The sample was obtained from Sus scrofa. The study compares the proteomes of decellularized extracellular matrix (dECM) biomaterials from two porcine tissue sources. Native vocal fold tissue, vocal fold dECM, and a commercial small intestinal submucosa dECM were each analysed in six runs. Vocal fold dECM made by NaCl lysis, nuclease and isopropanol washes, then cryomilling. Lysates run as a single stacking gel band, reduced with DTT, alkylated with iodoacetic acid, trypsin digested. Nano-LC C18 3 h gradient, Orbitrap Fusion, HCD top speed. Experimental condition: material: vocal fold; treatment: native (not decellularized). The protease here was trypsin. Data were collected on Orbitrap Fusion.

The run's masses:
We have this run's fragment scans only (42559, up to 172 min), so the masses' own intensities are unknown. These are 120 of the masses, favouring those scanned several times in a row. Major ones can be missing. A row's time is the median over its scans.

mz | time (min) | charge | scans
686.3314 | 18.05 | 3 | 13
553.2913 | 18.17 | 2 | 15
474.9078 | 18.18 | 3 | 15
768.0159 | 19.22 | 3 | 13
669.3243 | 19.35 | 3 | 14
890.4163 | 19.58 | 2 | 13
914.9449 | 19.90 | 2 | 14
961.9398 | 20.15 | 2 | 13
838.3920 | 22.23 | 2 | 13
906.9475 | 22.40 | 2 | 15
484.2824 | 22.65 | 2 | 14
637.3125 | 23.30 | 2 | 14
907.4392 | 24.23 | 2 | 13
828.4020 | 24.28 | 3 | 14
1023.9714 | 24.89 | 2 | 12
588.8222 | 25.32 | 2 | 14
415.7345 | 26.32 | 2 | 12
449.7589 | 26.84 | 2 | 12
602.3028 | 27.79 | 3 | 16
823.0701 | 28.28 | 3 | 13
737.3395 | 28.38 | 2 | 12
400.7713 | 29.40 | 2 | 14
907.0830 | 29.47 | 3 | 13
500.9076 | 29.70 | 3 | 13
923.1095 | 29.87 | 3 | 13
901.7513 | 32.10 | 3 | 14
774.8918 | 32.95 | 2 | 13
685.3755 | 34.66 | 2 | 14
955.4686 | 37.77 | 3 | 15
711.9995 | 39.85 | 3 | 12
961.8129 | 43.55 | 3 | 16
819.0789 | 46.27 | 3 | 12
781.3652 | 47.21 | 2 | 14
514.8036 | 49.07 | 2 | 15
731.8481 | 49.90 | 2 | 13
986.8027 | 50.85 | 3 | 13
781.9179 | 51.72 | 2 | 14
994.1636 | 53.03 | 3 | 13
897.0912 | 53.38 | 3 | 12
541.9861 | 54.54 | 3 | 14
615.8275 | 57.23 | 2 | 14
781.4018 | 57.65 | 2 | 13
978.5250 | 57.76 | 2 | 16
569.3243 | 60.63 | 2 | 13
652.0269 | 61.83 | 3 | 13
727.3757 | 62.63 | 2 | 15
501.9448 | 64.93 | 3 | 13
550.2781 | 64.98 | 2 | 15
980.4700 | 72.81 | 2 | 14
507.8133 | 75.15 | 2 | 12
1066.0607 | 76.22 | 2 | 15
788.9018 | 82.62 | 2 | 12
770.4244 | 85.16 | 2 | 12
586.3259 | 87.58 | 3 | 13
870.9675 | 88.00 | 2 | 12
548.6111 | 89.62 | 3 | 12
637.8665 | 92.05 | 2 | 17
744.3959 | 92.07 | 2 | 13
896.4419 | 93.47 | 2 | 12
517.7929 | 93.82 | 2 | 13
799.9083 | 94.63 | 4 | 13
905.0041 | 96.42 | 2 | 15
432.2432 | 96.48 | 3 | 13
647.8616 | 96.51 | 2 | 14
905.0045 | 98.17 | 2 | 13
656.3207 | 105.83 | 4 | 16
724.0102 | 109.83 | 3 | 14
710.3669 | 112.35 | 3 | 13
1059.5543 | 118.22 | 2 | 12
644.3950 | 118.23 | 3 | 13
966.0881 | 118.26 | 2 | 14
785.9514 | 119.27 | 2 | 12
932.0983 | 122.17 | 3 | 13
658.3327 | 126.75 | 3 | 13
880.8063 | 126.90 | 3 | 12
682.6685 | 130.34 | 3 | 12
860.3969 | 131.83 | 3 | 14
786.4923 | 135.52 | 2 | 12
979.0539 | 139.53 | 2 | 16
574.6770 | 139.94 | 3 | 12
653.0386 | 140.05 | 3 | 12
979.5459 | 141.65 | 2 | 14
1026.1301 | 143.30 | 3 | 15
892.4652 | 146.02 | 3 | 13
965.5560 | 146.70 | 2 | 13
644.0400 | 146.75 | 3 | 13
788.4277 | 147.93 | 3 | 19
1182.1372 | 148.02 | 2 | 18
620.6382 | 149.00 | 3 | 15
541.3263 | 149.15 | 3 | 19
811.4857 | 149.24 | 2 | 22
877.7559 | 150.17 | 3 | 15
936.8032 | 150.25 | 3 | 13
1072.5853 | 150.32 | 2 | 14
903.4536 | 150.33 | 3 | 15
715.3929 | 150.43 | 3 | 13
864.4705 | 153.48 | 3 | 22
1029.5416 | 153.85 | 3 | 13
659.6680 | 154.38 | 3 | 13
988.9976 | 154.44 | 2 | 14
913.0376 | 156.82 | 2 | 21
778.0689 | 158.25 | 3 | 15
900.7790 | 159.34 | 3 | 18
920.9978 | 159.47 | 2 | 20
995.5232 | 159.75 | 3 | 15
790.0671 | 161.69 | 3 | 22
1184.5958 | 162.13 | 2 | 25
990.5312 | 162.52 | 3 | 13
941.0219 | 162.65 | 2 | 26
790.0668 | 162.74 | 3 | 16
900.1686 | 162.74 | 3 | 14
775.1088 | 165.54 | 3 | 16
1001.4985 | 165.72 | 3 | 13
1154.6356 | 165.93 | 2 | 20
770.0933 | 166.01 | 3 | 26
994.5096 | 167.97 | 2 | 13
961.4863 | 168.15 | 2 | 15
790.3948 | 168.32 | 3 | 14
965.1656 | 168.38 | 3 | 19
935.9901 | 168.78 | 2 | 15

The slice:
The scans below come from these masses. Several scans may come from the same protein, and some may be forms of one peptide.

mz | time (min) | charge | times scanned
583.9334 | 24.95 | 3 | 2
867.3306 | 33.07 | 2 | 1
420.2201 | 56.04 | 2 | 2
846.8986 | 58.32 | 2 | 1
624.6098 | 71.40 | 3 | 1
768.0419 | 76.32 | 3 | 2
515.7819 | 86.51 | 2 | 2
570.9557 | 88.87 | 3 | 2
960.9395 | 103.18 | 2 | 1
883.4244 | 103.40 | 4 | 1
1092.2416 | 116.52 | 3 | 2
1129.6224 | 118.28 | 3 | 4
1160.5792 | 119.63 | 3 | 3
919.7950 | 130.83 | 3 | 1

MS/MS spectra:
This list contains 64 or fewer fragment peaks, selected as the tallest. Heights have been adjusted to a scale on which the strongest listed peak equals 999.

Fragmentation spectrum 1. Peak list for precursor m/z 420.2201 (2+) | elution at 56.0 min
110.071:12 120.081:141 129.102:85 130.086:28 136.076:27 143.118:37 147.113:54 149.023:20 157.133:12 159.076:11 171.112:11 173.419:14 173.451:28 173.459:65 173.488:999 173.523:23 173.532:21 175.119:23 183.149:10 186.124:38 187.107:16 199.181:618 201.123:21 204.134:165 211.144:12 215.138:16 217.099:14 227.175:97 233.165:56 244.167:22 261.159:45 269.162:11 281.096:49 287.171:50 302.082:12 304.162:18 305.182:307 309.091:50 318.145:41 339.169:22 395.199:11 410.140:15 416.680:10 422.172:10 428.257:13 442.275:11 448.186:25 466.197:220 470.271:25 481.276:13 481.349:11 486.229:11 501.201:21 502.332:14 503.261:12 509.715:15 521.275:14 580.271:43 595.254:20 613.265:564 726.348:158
Labelled peaks: 120.081 F immonium, 129.102 y1-H2O, 130.086 y1-NH3, 147.113 y1, 159.076 internal TG, 186.124 y2-H2O, 187.107 y2-NH3, 199.181 a2, 204.134 y2, 227.175 b2, 233.165 internal LF-CO, 261.159 internal LF, 281.096 internal FC(+58.01)-CO, 287.171 y3-H2O, 305.182 y3, 309.091 internal FC(+58.01), 410.140 internal FC(+58.01)T, 422.172 internal LFC(+58.01), 448.186 y4-H2O, 466.197 y4, 595.254 y5-H2O, 613.265 y5, 726.348 y6
Likeliest peptide: LLFC(+58.01)TGK
Match probability: 0.75
Close rivals: LIFC(+58.01)TGK (0.20)
From: 2-oxoglutarate dehydrogenase complex component E1 (OGDH, A0A286ZV48)

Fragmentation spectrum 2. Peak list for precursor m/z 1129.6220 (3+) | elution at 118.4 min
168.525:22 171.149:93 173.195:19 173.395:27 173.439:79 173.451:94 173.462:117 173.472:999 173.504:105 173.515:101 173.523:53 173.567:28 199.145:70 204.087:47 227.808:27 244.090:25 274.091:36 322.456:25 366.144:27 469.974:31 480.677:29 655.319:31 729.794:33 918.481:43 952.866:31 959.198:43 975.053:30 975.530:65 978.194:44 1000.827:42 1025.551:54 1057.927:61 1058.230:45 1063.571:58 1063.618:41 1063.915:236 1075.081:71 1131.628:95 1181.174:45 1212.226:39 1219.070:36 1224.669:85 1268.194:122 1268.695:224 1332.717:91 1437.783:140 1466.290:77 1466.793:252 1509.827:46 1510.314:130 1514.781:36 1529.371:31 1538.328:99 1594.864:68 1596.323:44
Labelled peaks: 171.149 a2, 199.145 b2, 918.481 y18++, 1025.551 y20++, 1075.081 y21++, 1131.628 y22++, 1181.174 y23++, 1224.669 y24++, 1268.194 y25++, 1268.695 y25++ isotope, 1332.717 y26++, 1437.783 y28++, 1466.290 y29++, 1466.793 y29++ isotope, 1509.827 y30++, 1538.328 y31++, 1594.864 y32++
Likeliest peptide: VVLGSGPLESSVLVTIEASDSGTGSIPRPIPPVR
Match probability: 0.90
Close rivals: -
From: Basement membrane-specific heparan sulfate proteoglycan core protein (A0A481BCW8)

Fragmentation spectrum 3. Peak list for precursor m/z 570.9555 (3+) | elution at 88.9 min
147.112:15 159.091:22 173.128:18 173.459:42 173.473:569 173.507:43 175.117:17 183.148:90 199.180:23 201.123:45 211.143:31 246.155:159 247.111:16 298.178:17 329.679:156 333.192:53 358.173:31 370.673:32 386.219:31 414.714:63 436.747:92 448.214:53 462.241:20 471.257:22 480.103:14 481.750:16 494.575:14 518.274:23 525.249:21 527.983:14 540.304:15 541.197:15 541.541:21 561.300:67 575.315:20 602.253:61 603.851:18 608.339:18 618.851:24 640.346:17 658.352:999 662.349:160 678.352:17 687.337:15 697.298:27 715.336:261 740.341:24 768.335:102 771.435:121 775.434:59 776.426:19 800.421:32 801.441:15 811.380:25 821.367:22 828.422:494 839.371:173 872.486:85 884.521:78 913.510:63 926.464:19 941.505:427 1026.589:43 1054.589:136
Labelled peaks: 147.112 y1, 159.091 W immonium, 247.111 a2, 333.192 y2, 436.747 y7++, 525.249 b4, 575.315 y4, 662.349 y5, 697.298 b6, 740.341 a7, 768.335 b7, 775.434 y6, 811.380 a8, 821.367 b8-H2O, 839.371 b8, 872.486 y7
Likeliest peptide: C(+58.01)LIHDGAAPISLEWK
Match probability: 0.99
Close rivals: -
From: Basement membrane-specific heparan sulfate proteoglycan core protein (A0A481BCW8)

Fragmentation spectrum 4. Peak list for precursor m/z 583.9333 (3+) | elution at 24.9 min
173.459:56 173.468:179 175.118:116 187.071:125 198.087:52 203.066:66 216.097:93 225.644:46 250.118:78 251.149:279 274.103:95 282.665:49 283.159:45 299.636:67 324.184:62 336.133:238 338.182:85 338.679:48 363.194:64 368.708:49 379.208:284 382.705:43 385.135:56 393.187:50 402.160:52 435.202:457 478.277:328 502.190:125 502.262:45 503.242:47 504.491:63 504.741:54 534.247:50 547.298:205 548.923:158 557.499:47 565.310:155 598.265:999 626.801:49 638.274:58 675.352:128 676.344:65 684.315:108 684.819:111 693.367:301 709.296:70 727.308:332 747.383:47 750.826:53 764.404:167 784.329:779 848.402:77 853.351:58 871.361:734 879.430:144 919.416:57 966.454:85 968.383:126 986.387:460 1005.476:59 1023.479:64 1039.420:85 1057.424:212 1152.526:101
Labelled peaks: 175.118 y1, 187.071 internal AD, 198.087 internal SQ-H2O, 203.066 internal DS, 216.097 internal SQ, 251.149 b2, 274.103 internal ADS, 283.159 b5++, 299.636 y4++, 336.133 y2, 338.182 b6-H2O++, 379.208 b3, 382.705 b7++, 402.160 internal SQAD, 435.202 y3, 478.277 b4, 503.242 b10-H2O++, 547.298 b5-H2O, 565.310 b5, 598.265 y4, 675.352 b6-H2O, 676.344 b6-NH3, 693.367 b6, 709.296 y5-H2O, 727.308 y5, 747.383 b7-NH3, 764.404 b7, 784.329 y6, 853.351 y7-H2O, 871.361 y7, 879.430 b8, 966.454 b9, 968.383 y8-H2O, 986.387 y8, 1005.476 b10-H2O, 1023.479 b10, 1039.420 y9-H2O, 1057.424 y9, 1152.526 b11
Likeliest peptide: LHQVSQADSGEYVC(+58.01)R
Match probability: 0.99
Close rivals: -
From: Basement membrane-specific heparan sulfate proteoglycan core protein (A0A481BCW8)

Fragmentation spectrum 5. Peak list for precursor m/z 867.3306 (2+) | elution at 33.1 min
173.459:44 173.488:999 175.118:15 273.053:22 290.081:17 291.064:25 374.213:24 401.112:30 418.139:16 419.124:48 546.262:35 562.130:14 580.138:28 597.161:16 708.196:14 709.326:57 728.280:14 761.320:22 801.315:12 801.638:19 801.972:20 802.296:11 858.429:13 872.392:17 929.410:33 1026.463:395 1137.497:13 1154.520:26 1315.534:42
Labelled peaks: 175.118 y1, 273.053 b2-H2O, 290.081 internal QC(+58.01), 291.064 b2, 374.213 y3, 401.112 b3-H2O, 418.139 internal QC(+58.01)Q, 419.124 b3, 546.262 y5, 562.130 b4-H2O, 580.138 b4, 708.196 b5, 709.326 y6, 872.392 y7, 929.410 y8, 1026.463 y9, 1137.497 y10-NH3, 1154.520 y10, 1315.534 y11
Likeliest peptide: C(+58.01)EQC(+58.01)QPGYYGDAQR
Match probability: 0.99
Close rivals: -
From: Basement membrane-specific heparan sulfate proteoglycan core protein (A0A481BCW8)

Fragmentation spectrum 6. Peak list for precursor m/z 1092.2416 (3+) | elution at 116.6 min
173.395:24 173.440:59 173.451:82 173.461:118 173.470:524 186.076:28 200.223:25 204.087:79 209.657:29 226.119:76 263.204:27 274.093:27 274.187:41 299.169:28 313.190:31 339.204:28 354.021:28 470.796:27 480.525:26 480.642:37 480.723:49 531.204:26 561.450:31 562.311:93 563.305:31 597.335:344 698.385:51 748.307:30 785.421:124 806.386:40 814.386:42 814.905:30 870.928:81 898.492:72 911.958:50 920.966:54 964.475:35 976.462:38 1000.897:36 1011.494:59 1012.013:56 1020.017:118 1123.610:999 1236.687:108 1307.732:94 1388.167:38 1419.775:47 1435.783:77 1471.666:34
Labelled peaks: 226.119 internal PQ, 274.187 y2, 299.169 y5++, 313.190 internal QAL, 339.204 internal LPQ, 562.311 y10++, 597.335 y5, 698.385 y6, 748.307 b8, 785.421 y7, 814.386 b16++, 870.928 b17++, 898.492 y8, 911.958 b18-NH3++, 1011.494 b20-NH3++, 1020.017 b20++, 1123.610 y10, 1236.687 y11, 1307.732 y12, 1435.783 y13
Likeliest peptide: C(+58.01)TATNAAGTTQSHVLLLVQALPQISTPPEVR
Match probability: 0.90
Close rivals: -
From: Basement membrane-specific heparan sulfate proteoglycan core protein (A0A481BCW8)

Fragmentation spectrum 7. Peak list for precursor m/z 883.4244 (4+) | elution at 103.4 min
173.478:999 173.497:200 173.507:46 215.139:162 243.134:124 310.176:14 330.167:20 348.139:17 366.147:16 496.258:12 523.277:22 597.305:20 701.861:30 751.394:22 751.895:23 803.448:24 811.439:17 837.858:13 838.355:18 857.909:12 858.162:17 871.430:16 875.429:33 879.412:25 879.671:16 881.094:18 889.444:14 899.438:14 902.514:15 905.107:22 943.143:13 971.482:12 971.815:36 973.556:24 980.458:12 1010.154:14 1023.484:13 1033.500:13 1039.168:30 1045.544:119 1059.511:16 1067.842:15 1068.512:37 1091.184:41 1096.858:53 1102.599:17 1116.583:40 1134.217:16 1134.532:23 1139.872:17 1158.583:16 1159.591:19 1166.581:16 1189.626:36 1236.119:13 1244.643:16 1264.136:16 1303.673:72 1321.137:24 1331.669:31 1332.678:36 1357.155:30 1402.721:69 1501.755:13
Labelled peaks: 215.139 a2, 243.134 b2, 310.176 y2, 330.167 b3, 496.258 y3, 523.277 y8++, 597.305 y4, 701.861 y12++, 751.394 y13++, 751.895 y13++ isotope, 811.439 y6, 881.094 y23+++, 971.482 y26+++, 971.815 y26+++ isotope, 1045.544 y8, 1059.511 y18++, 1067.842 y29+++, 1096.858 y30+++, 1116.583 y9, 1139.872 y31+++, 1166.581 y20++, 1244.643 y10, 1321.137 y23++, 1331.669 y11, 1332.678 y11 isotope, 1402.721 y12, 1501.755 y13
Likeliest peptide: IESSSDSLAN(+0.98)GHTLDLNC(+58.01)LVASQAPHTITWYK
Match probability: 0.90
Close rivals: -
From: Basement membrane-specific heparan sulfate proteoglycan core protein (A0A481BCW8)

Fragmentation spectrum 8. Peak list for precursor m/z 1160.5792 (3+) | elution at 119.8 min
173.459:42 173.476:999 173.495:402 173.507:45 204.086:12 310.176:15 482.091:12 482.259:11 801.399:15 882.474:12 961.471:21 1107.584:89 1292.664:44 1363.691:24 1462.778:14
Labelled peaks: 310.176 y2, 801.399 b8, 882.474 y7, 1107.584 y9, 1292.664 y11, 1363.691 y12, 1462.778 y13
Likeliest peptide: IESSSPTVVEGQTLDLTC(+58.01)VVAGQPQATITWYK
Match probability: 0.60
Close rivals: -
From: Basement membrane-specific heparan sulfate proteoglycan core protein (A0A481BCW8), if the peptide is right

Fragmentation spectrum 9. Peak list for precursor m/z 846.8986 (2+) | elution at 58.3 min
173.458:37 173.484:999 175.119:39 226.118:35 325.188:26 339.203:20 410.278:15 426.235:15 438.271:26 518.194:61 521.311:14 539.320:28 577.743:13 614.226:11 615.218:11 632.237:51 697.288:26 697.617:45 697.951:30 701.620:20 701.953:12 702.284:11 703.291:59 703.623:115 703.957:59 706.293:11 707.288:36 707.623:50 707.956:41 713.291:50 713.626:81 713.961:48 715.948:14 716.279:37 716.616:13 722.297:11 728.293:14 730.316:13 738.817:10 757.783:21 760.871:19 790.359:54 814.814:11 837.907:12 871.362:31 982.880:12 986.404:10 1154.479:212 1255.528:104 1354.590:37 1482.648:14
Labelled peaks: 175.119 y1, 325.188 internal PQV, 339.203 b3, 410.278 a4, 426.235 internal PQVT, 438.271 b4, 521.311 b5-H2O, 539.320 b5, 577.743 y10++, 790.359 y14++, 871.362 y7, 1154.479 y10, 1255.528 y11, 1354.590 y12, 1482.648 y13
Likeliest peptide: LPQVTPADSGEYVC(+58.01)R
Match probability: 0.99
Close rivals: -
From: Basement membrane-specific heparan sulfate proteoglycan core protein (A0A481BCW8)

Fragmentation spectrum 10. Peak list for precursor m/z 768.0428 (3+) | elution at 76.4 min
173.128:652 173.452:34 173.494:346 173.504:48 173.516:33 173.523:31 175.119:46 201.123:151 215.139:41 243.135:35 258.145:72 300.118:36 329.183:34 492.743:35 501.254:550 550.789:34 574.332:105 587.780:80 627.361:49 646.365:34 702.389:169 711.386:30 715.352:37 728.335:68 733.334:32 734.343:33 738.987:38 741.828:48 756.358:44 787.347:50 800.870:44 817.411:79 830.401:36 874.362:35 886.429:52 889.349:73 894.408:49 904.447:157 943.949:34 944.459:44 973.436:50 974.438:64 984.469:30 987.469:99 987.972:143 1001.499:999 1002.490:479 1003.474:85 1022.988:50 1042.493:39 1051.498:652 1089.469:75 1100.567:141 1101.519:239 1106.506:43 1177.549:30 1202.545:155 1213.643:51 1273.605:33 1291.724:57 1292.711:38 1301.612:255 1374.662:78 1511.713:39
Labelled peaks: 173.128 a2, 175.119 y1, 201.123 b2, 258.145 b3, 300.118 internal PSD, 329.183 b4, 492.743 y9-NH3++, 501.254 y9++, 550.789 y10++, 574.332 y5, 702.389 y6, 734.343 b14-H2O++, 756.358 y13++, 800.870 b15++, 817.411 y7, 886.429 y8-H2O, 894.408 y15++, 904.447 y8, 943.949 b18++, 984.469 y9-NH3, 987.469 y17++, 987.972 y17++ isotope, 1001.499 y9, 1022.988 y18++, 1042.493 y19-H2O++, 1051.498 y19++, 1089.469 b10, 1100.567 y10, 1202.545 b11, 1213.643 y11, 1301.612 b12, 1374.662 y12, 1511.713 y13
Likeliest peptide: SIGASVEFHC(+58.01)IVPSDQGTQLR
Match probability: 0.99
Close rivals: -
From: Basement membrane-specific heparan sulfate proteoglycan core protein (A0A481BCW8)

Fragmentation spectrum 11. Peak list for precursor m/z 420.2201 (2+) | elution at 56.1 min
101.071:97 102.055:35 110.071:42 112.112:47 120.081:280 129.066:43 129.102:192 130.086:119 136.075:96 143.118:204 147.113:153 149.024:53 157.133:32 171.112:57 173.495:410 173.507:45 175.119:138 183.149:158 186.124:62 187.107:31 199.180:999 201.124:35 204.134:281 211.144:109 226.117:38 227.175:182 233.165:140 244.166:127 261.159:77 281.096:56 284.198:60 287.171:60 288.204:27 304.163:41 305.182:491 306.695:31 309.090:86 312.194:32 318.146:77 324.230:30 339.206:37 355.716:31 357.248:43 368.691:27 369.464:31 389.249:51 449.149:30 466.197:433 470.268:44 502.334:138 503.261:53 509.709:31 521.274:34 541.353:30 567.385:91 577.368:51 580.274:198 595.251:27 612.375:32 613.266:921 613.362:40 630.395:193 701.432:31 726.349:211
Labelled peaks: 120.081 F immonium, 129.102 y1-H2O, 130.086 y1-NH3, 147.113 y1, 186.124 y2-H2O, 187.107 y2-NH3, 199.180 a2, 204.134 y2, 227.175 b2, 233.165 internal LF-CO, 261.159 internal LF, 281.096 internal FC(+58.01)-CO, 287.171 y3-H2O, 305.182 y3, 309.090 internal FC(+58.01), 466.197 y4, 595.251 y5-H2O, 613.266 y5, 726.349 y6
Likeliest peptide: LLFC(+58.01)TGK
Match probability: 0.75
Close rivals: LIFC(+58.01)TGK (0.20)
From: 2-oxoglutarate dehydrogenase complex component E1 (OGDH, A0A286ZV48)

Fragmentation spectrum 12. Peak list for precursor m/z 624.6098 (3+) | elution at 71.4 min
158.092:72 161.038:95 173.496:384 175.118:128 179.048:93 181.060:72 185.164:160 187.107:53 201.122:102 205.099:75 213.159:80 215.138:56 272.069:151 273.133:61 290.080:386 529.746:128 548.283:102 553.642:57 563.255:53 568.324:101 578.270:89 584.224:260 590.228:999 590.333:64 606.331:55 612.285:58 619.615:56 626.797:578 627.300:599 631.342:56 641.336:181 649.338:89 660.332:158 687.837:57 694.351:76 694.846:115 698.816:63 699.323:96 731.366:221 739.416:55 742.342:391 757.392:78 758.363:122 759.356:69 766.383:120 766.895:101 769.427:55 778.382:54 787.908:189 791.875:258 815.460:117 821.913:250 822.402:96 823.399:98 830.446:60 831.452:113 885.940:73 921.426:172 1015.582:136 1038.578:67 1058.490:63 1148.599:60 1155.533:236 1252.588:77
Labelled peaks: 158.092 y1-NH3, 175.118 y1, 272.069 b2-H2O, 290.080 b2, 529.746 y7++, 578.270 y8++, 626.797 y9++, 627.300 y9++ isotope, 698.816 y11++, 699.323 y11++ isotope, 742.342 y12++, 758.363 y5, 791.875 y13++, 921.426 y6, 1058.490 y7, 1155.533 y8, 1252.588 y9
Likeliest peptide: C(+58.01)QVSGSPPHYFYWSR
Match probability: 0.99
Close rivals: -
From: Basement membrane-specific heparan sulfate proteoglycan core protein (A0A481BCW8)

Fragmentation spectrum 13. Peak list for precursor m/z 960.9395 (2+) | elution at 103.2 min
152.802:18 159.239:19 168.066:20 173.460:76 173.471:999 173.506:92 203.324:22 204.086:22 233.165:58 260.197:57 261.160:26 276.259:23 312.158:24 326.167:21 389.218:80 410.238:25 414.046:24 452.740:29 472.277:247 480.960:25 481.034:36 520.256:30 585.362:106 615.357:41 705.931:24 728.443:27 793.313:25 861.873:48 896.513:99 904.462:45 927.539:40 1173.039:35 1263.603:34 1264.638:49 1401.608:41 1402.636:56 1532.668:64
Labelled peaks: 233.165 a2, 260.197 y2, 261.160 b2, 312.158 internal PDV, 389.218 b3, 472.277 y4, 520.256 b4, 585.362 y5, 896.513 y8, 1401.608 y12, 1532.668 y13
Likeliest peptide: FLQMC(+58.01)NDDPDVLPDLK
Match probability: 0.90
Close rivals: -
From: 2-oxoglutarate dehydrogenase complex component E1 (OGDH, A0A286ZV48)

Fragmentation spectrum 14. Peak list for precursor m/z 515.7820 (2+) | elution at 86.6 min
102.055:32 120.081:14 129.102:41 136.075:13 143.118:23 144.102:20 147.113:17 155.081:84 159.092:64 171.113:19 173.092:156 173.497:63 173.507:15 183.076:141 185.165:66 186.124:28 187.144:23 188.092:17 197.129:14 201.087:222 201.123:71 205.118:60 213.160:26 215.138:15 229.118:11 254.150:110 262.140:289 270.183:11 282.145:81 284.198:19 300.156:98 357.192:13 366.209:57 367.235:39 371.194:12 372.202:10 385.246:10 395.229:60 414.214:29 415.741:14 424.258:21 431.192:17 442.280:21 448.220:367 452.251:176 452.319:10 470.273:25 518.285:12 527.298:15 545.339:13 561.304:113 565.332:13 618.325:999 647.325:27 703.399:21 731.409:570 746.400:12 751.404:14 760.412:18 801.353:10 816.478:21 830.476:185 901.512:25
Labelled peaks: 102.055 a1, 129.102 y1-H2O, 147.113 y1, 159.092 W immonium, 173.092 a2, 183.076 b2-H2O, 201.087 b2, 282.145 b3-H2O, 300.156 b3, 357.192 internal AVW, 366.209 y5++, 415.741 y6++, 731.409 y5, 830.476 y6, 901.512 y7
Likeliest peptide: EAVWEK(+27.99)IK
Match probability: 0.80
Close rivals: -
From: Ras-interacting protein 1 (RASIP1, I3LIC8), if the peptide is right

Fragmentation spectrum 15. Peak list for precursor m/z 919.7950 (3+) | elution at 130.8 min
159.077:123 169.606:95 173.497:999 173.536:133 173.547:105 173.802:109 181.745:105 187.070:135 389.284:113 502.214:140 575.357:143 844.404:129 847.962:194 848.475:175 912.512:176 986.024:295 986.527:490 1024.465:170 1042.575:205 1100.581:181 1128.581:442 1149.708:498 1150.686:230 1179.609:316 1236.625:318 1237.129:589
Labelled peaks: 159.077 a2, 187.070 b2, 502.214 b5, 575.357 y11++, 847.962 y16++, 986.024 y18++, 986.527 y18++ isotope, 1042.575 y19++, 1128.581 y21++, 1149.708 y11, 1236.625 y23++, 1237.129 y23++ isotope
Likeliest peptide: DAVDTGDIFESFSSHPPLILPLGSSR
Match probability: 0.90
Close rivals: -
From: Ras-interacting protein 1 (RASIP1, I3LIC8)

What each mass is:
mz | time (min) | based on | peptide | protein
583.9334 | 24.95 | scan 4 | LHQVSQADSGEYVC(+58.01)R | Basement membrane-specific heparan sulfate proteoglycan core protein (A0A481BCW8)
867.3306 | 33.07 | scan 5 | C(+58.01)EQC(+58.01)QPGYYGDAQR | Basement membrane-specific heparan sulfate proteoglycan core protein (A0A481BCW8)
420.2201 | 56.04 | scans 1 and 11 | LLFC(+58.01)TGK (I or L uncertain) | OGDH
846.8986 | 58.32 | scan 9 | LPQVTPADSGEYVC(+58.01)R | Basement membrane-specific heparan sulfate proteoglycan core protein (A0A481BCW8)
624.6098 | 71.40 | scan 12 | C(+58.01)QVSGSPPHYFYWSR | Basement membrane-specific heparan sulfate proteoglycan core protein (A0A481BCW8)
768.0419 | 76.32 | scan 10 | SIGASVEFHC(+58.01)IVPSDQGTQLR | Basement membrane-specific heparan sulfate proteoglycan core protein (A0A481BCW8)
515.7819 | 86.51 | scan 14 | EAVWEK(+27.99)IK (uncertain) | RASIP1, if the peptide is right
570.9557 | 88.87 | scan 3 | C(+58.01)LIHDGAAPISLEWK | Basement membrane-specific heparan sulfate proteoglycan core protein (A0A481BCW8)
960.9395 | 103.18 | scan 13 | FLQMC(+58.01)NDDPDVLPDLK | OGDH
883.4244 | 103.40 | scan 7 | IESSSDSLAN(+0.98)GHTLDLNC(+58.01)LVASQAPHTITWYK | Basement membrane-specific heparan sulfate proteoglycan core protein (A0A481BCW8)
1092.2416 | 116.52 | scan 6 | C(+58.01)TATNAAGTTQSHVLLLVQALPQISTPPEVR | Basement membrane-specific heparan sulfate proteoglycan core protein (A0A481BCW8)
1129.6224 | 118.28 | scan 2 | VVLGSGPLESSVLVTIEASDSGTGSIPRPIPPVR | Basement membrane-specific heparan sulfate proteoglycan core protein (A0A481BCW8)
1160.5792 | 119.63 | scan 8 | IESSSPTVVEGQTLDLTC(+58.01)VVAGQPQATITWYK (uncertain) | Basement membrane-specific heparan sulfate proteoglycan core protein (A0A481BCW8), if the peptide is right
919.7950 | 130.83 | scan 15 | DAVDTGDIFESFSSHPPLILPLGSSR | RASIP1

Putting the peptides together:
- Scans 1, 11 and 13: 2 peptides of 2-oxoglutarate dehydrogenase complex component E1 (OGDH, A0A286ZV48). These scans cover residues 755-770 and 858-864 of its 980 residues.
- Scans 2, 3, 4, 5, 6, 7, 9, 10 and 12: 9 peptides of Basement membrane-specific heparan sulfate proteoglycan core protein (A0A481BCW8). These scans cover residues 1190-1203, 1702-1716, 2229-2262, 2503-2517, 2551-2582, 2991-3005, 3056-3070, 3424-3444 and 3567-3597 of its 4403 residues. Scan 8 may belong here too.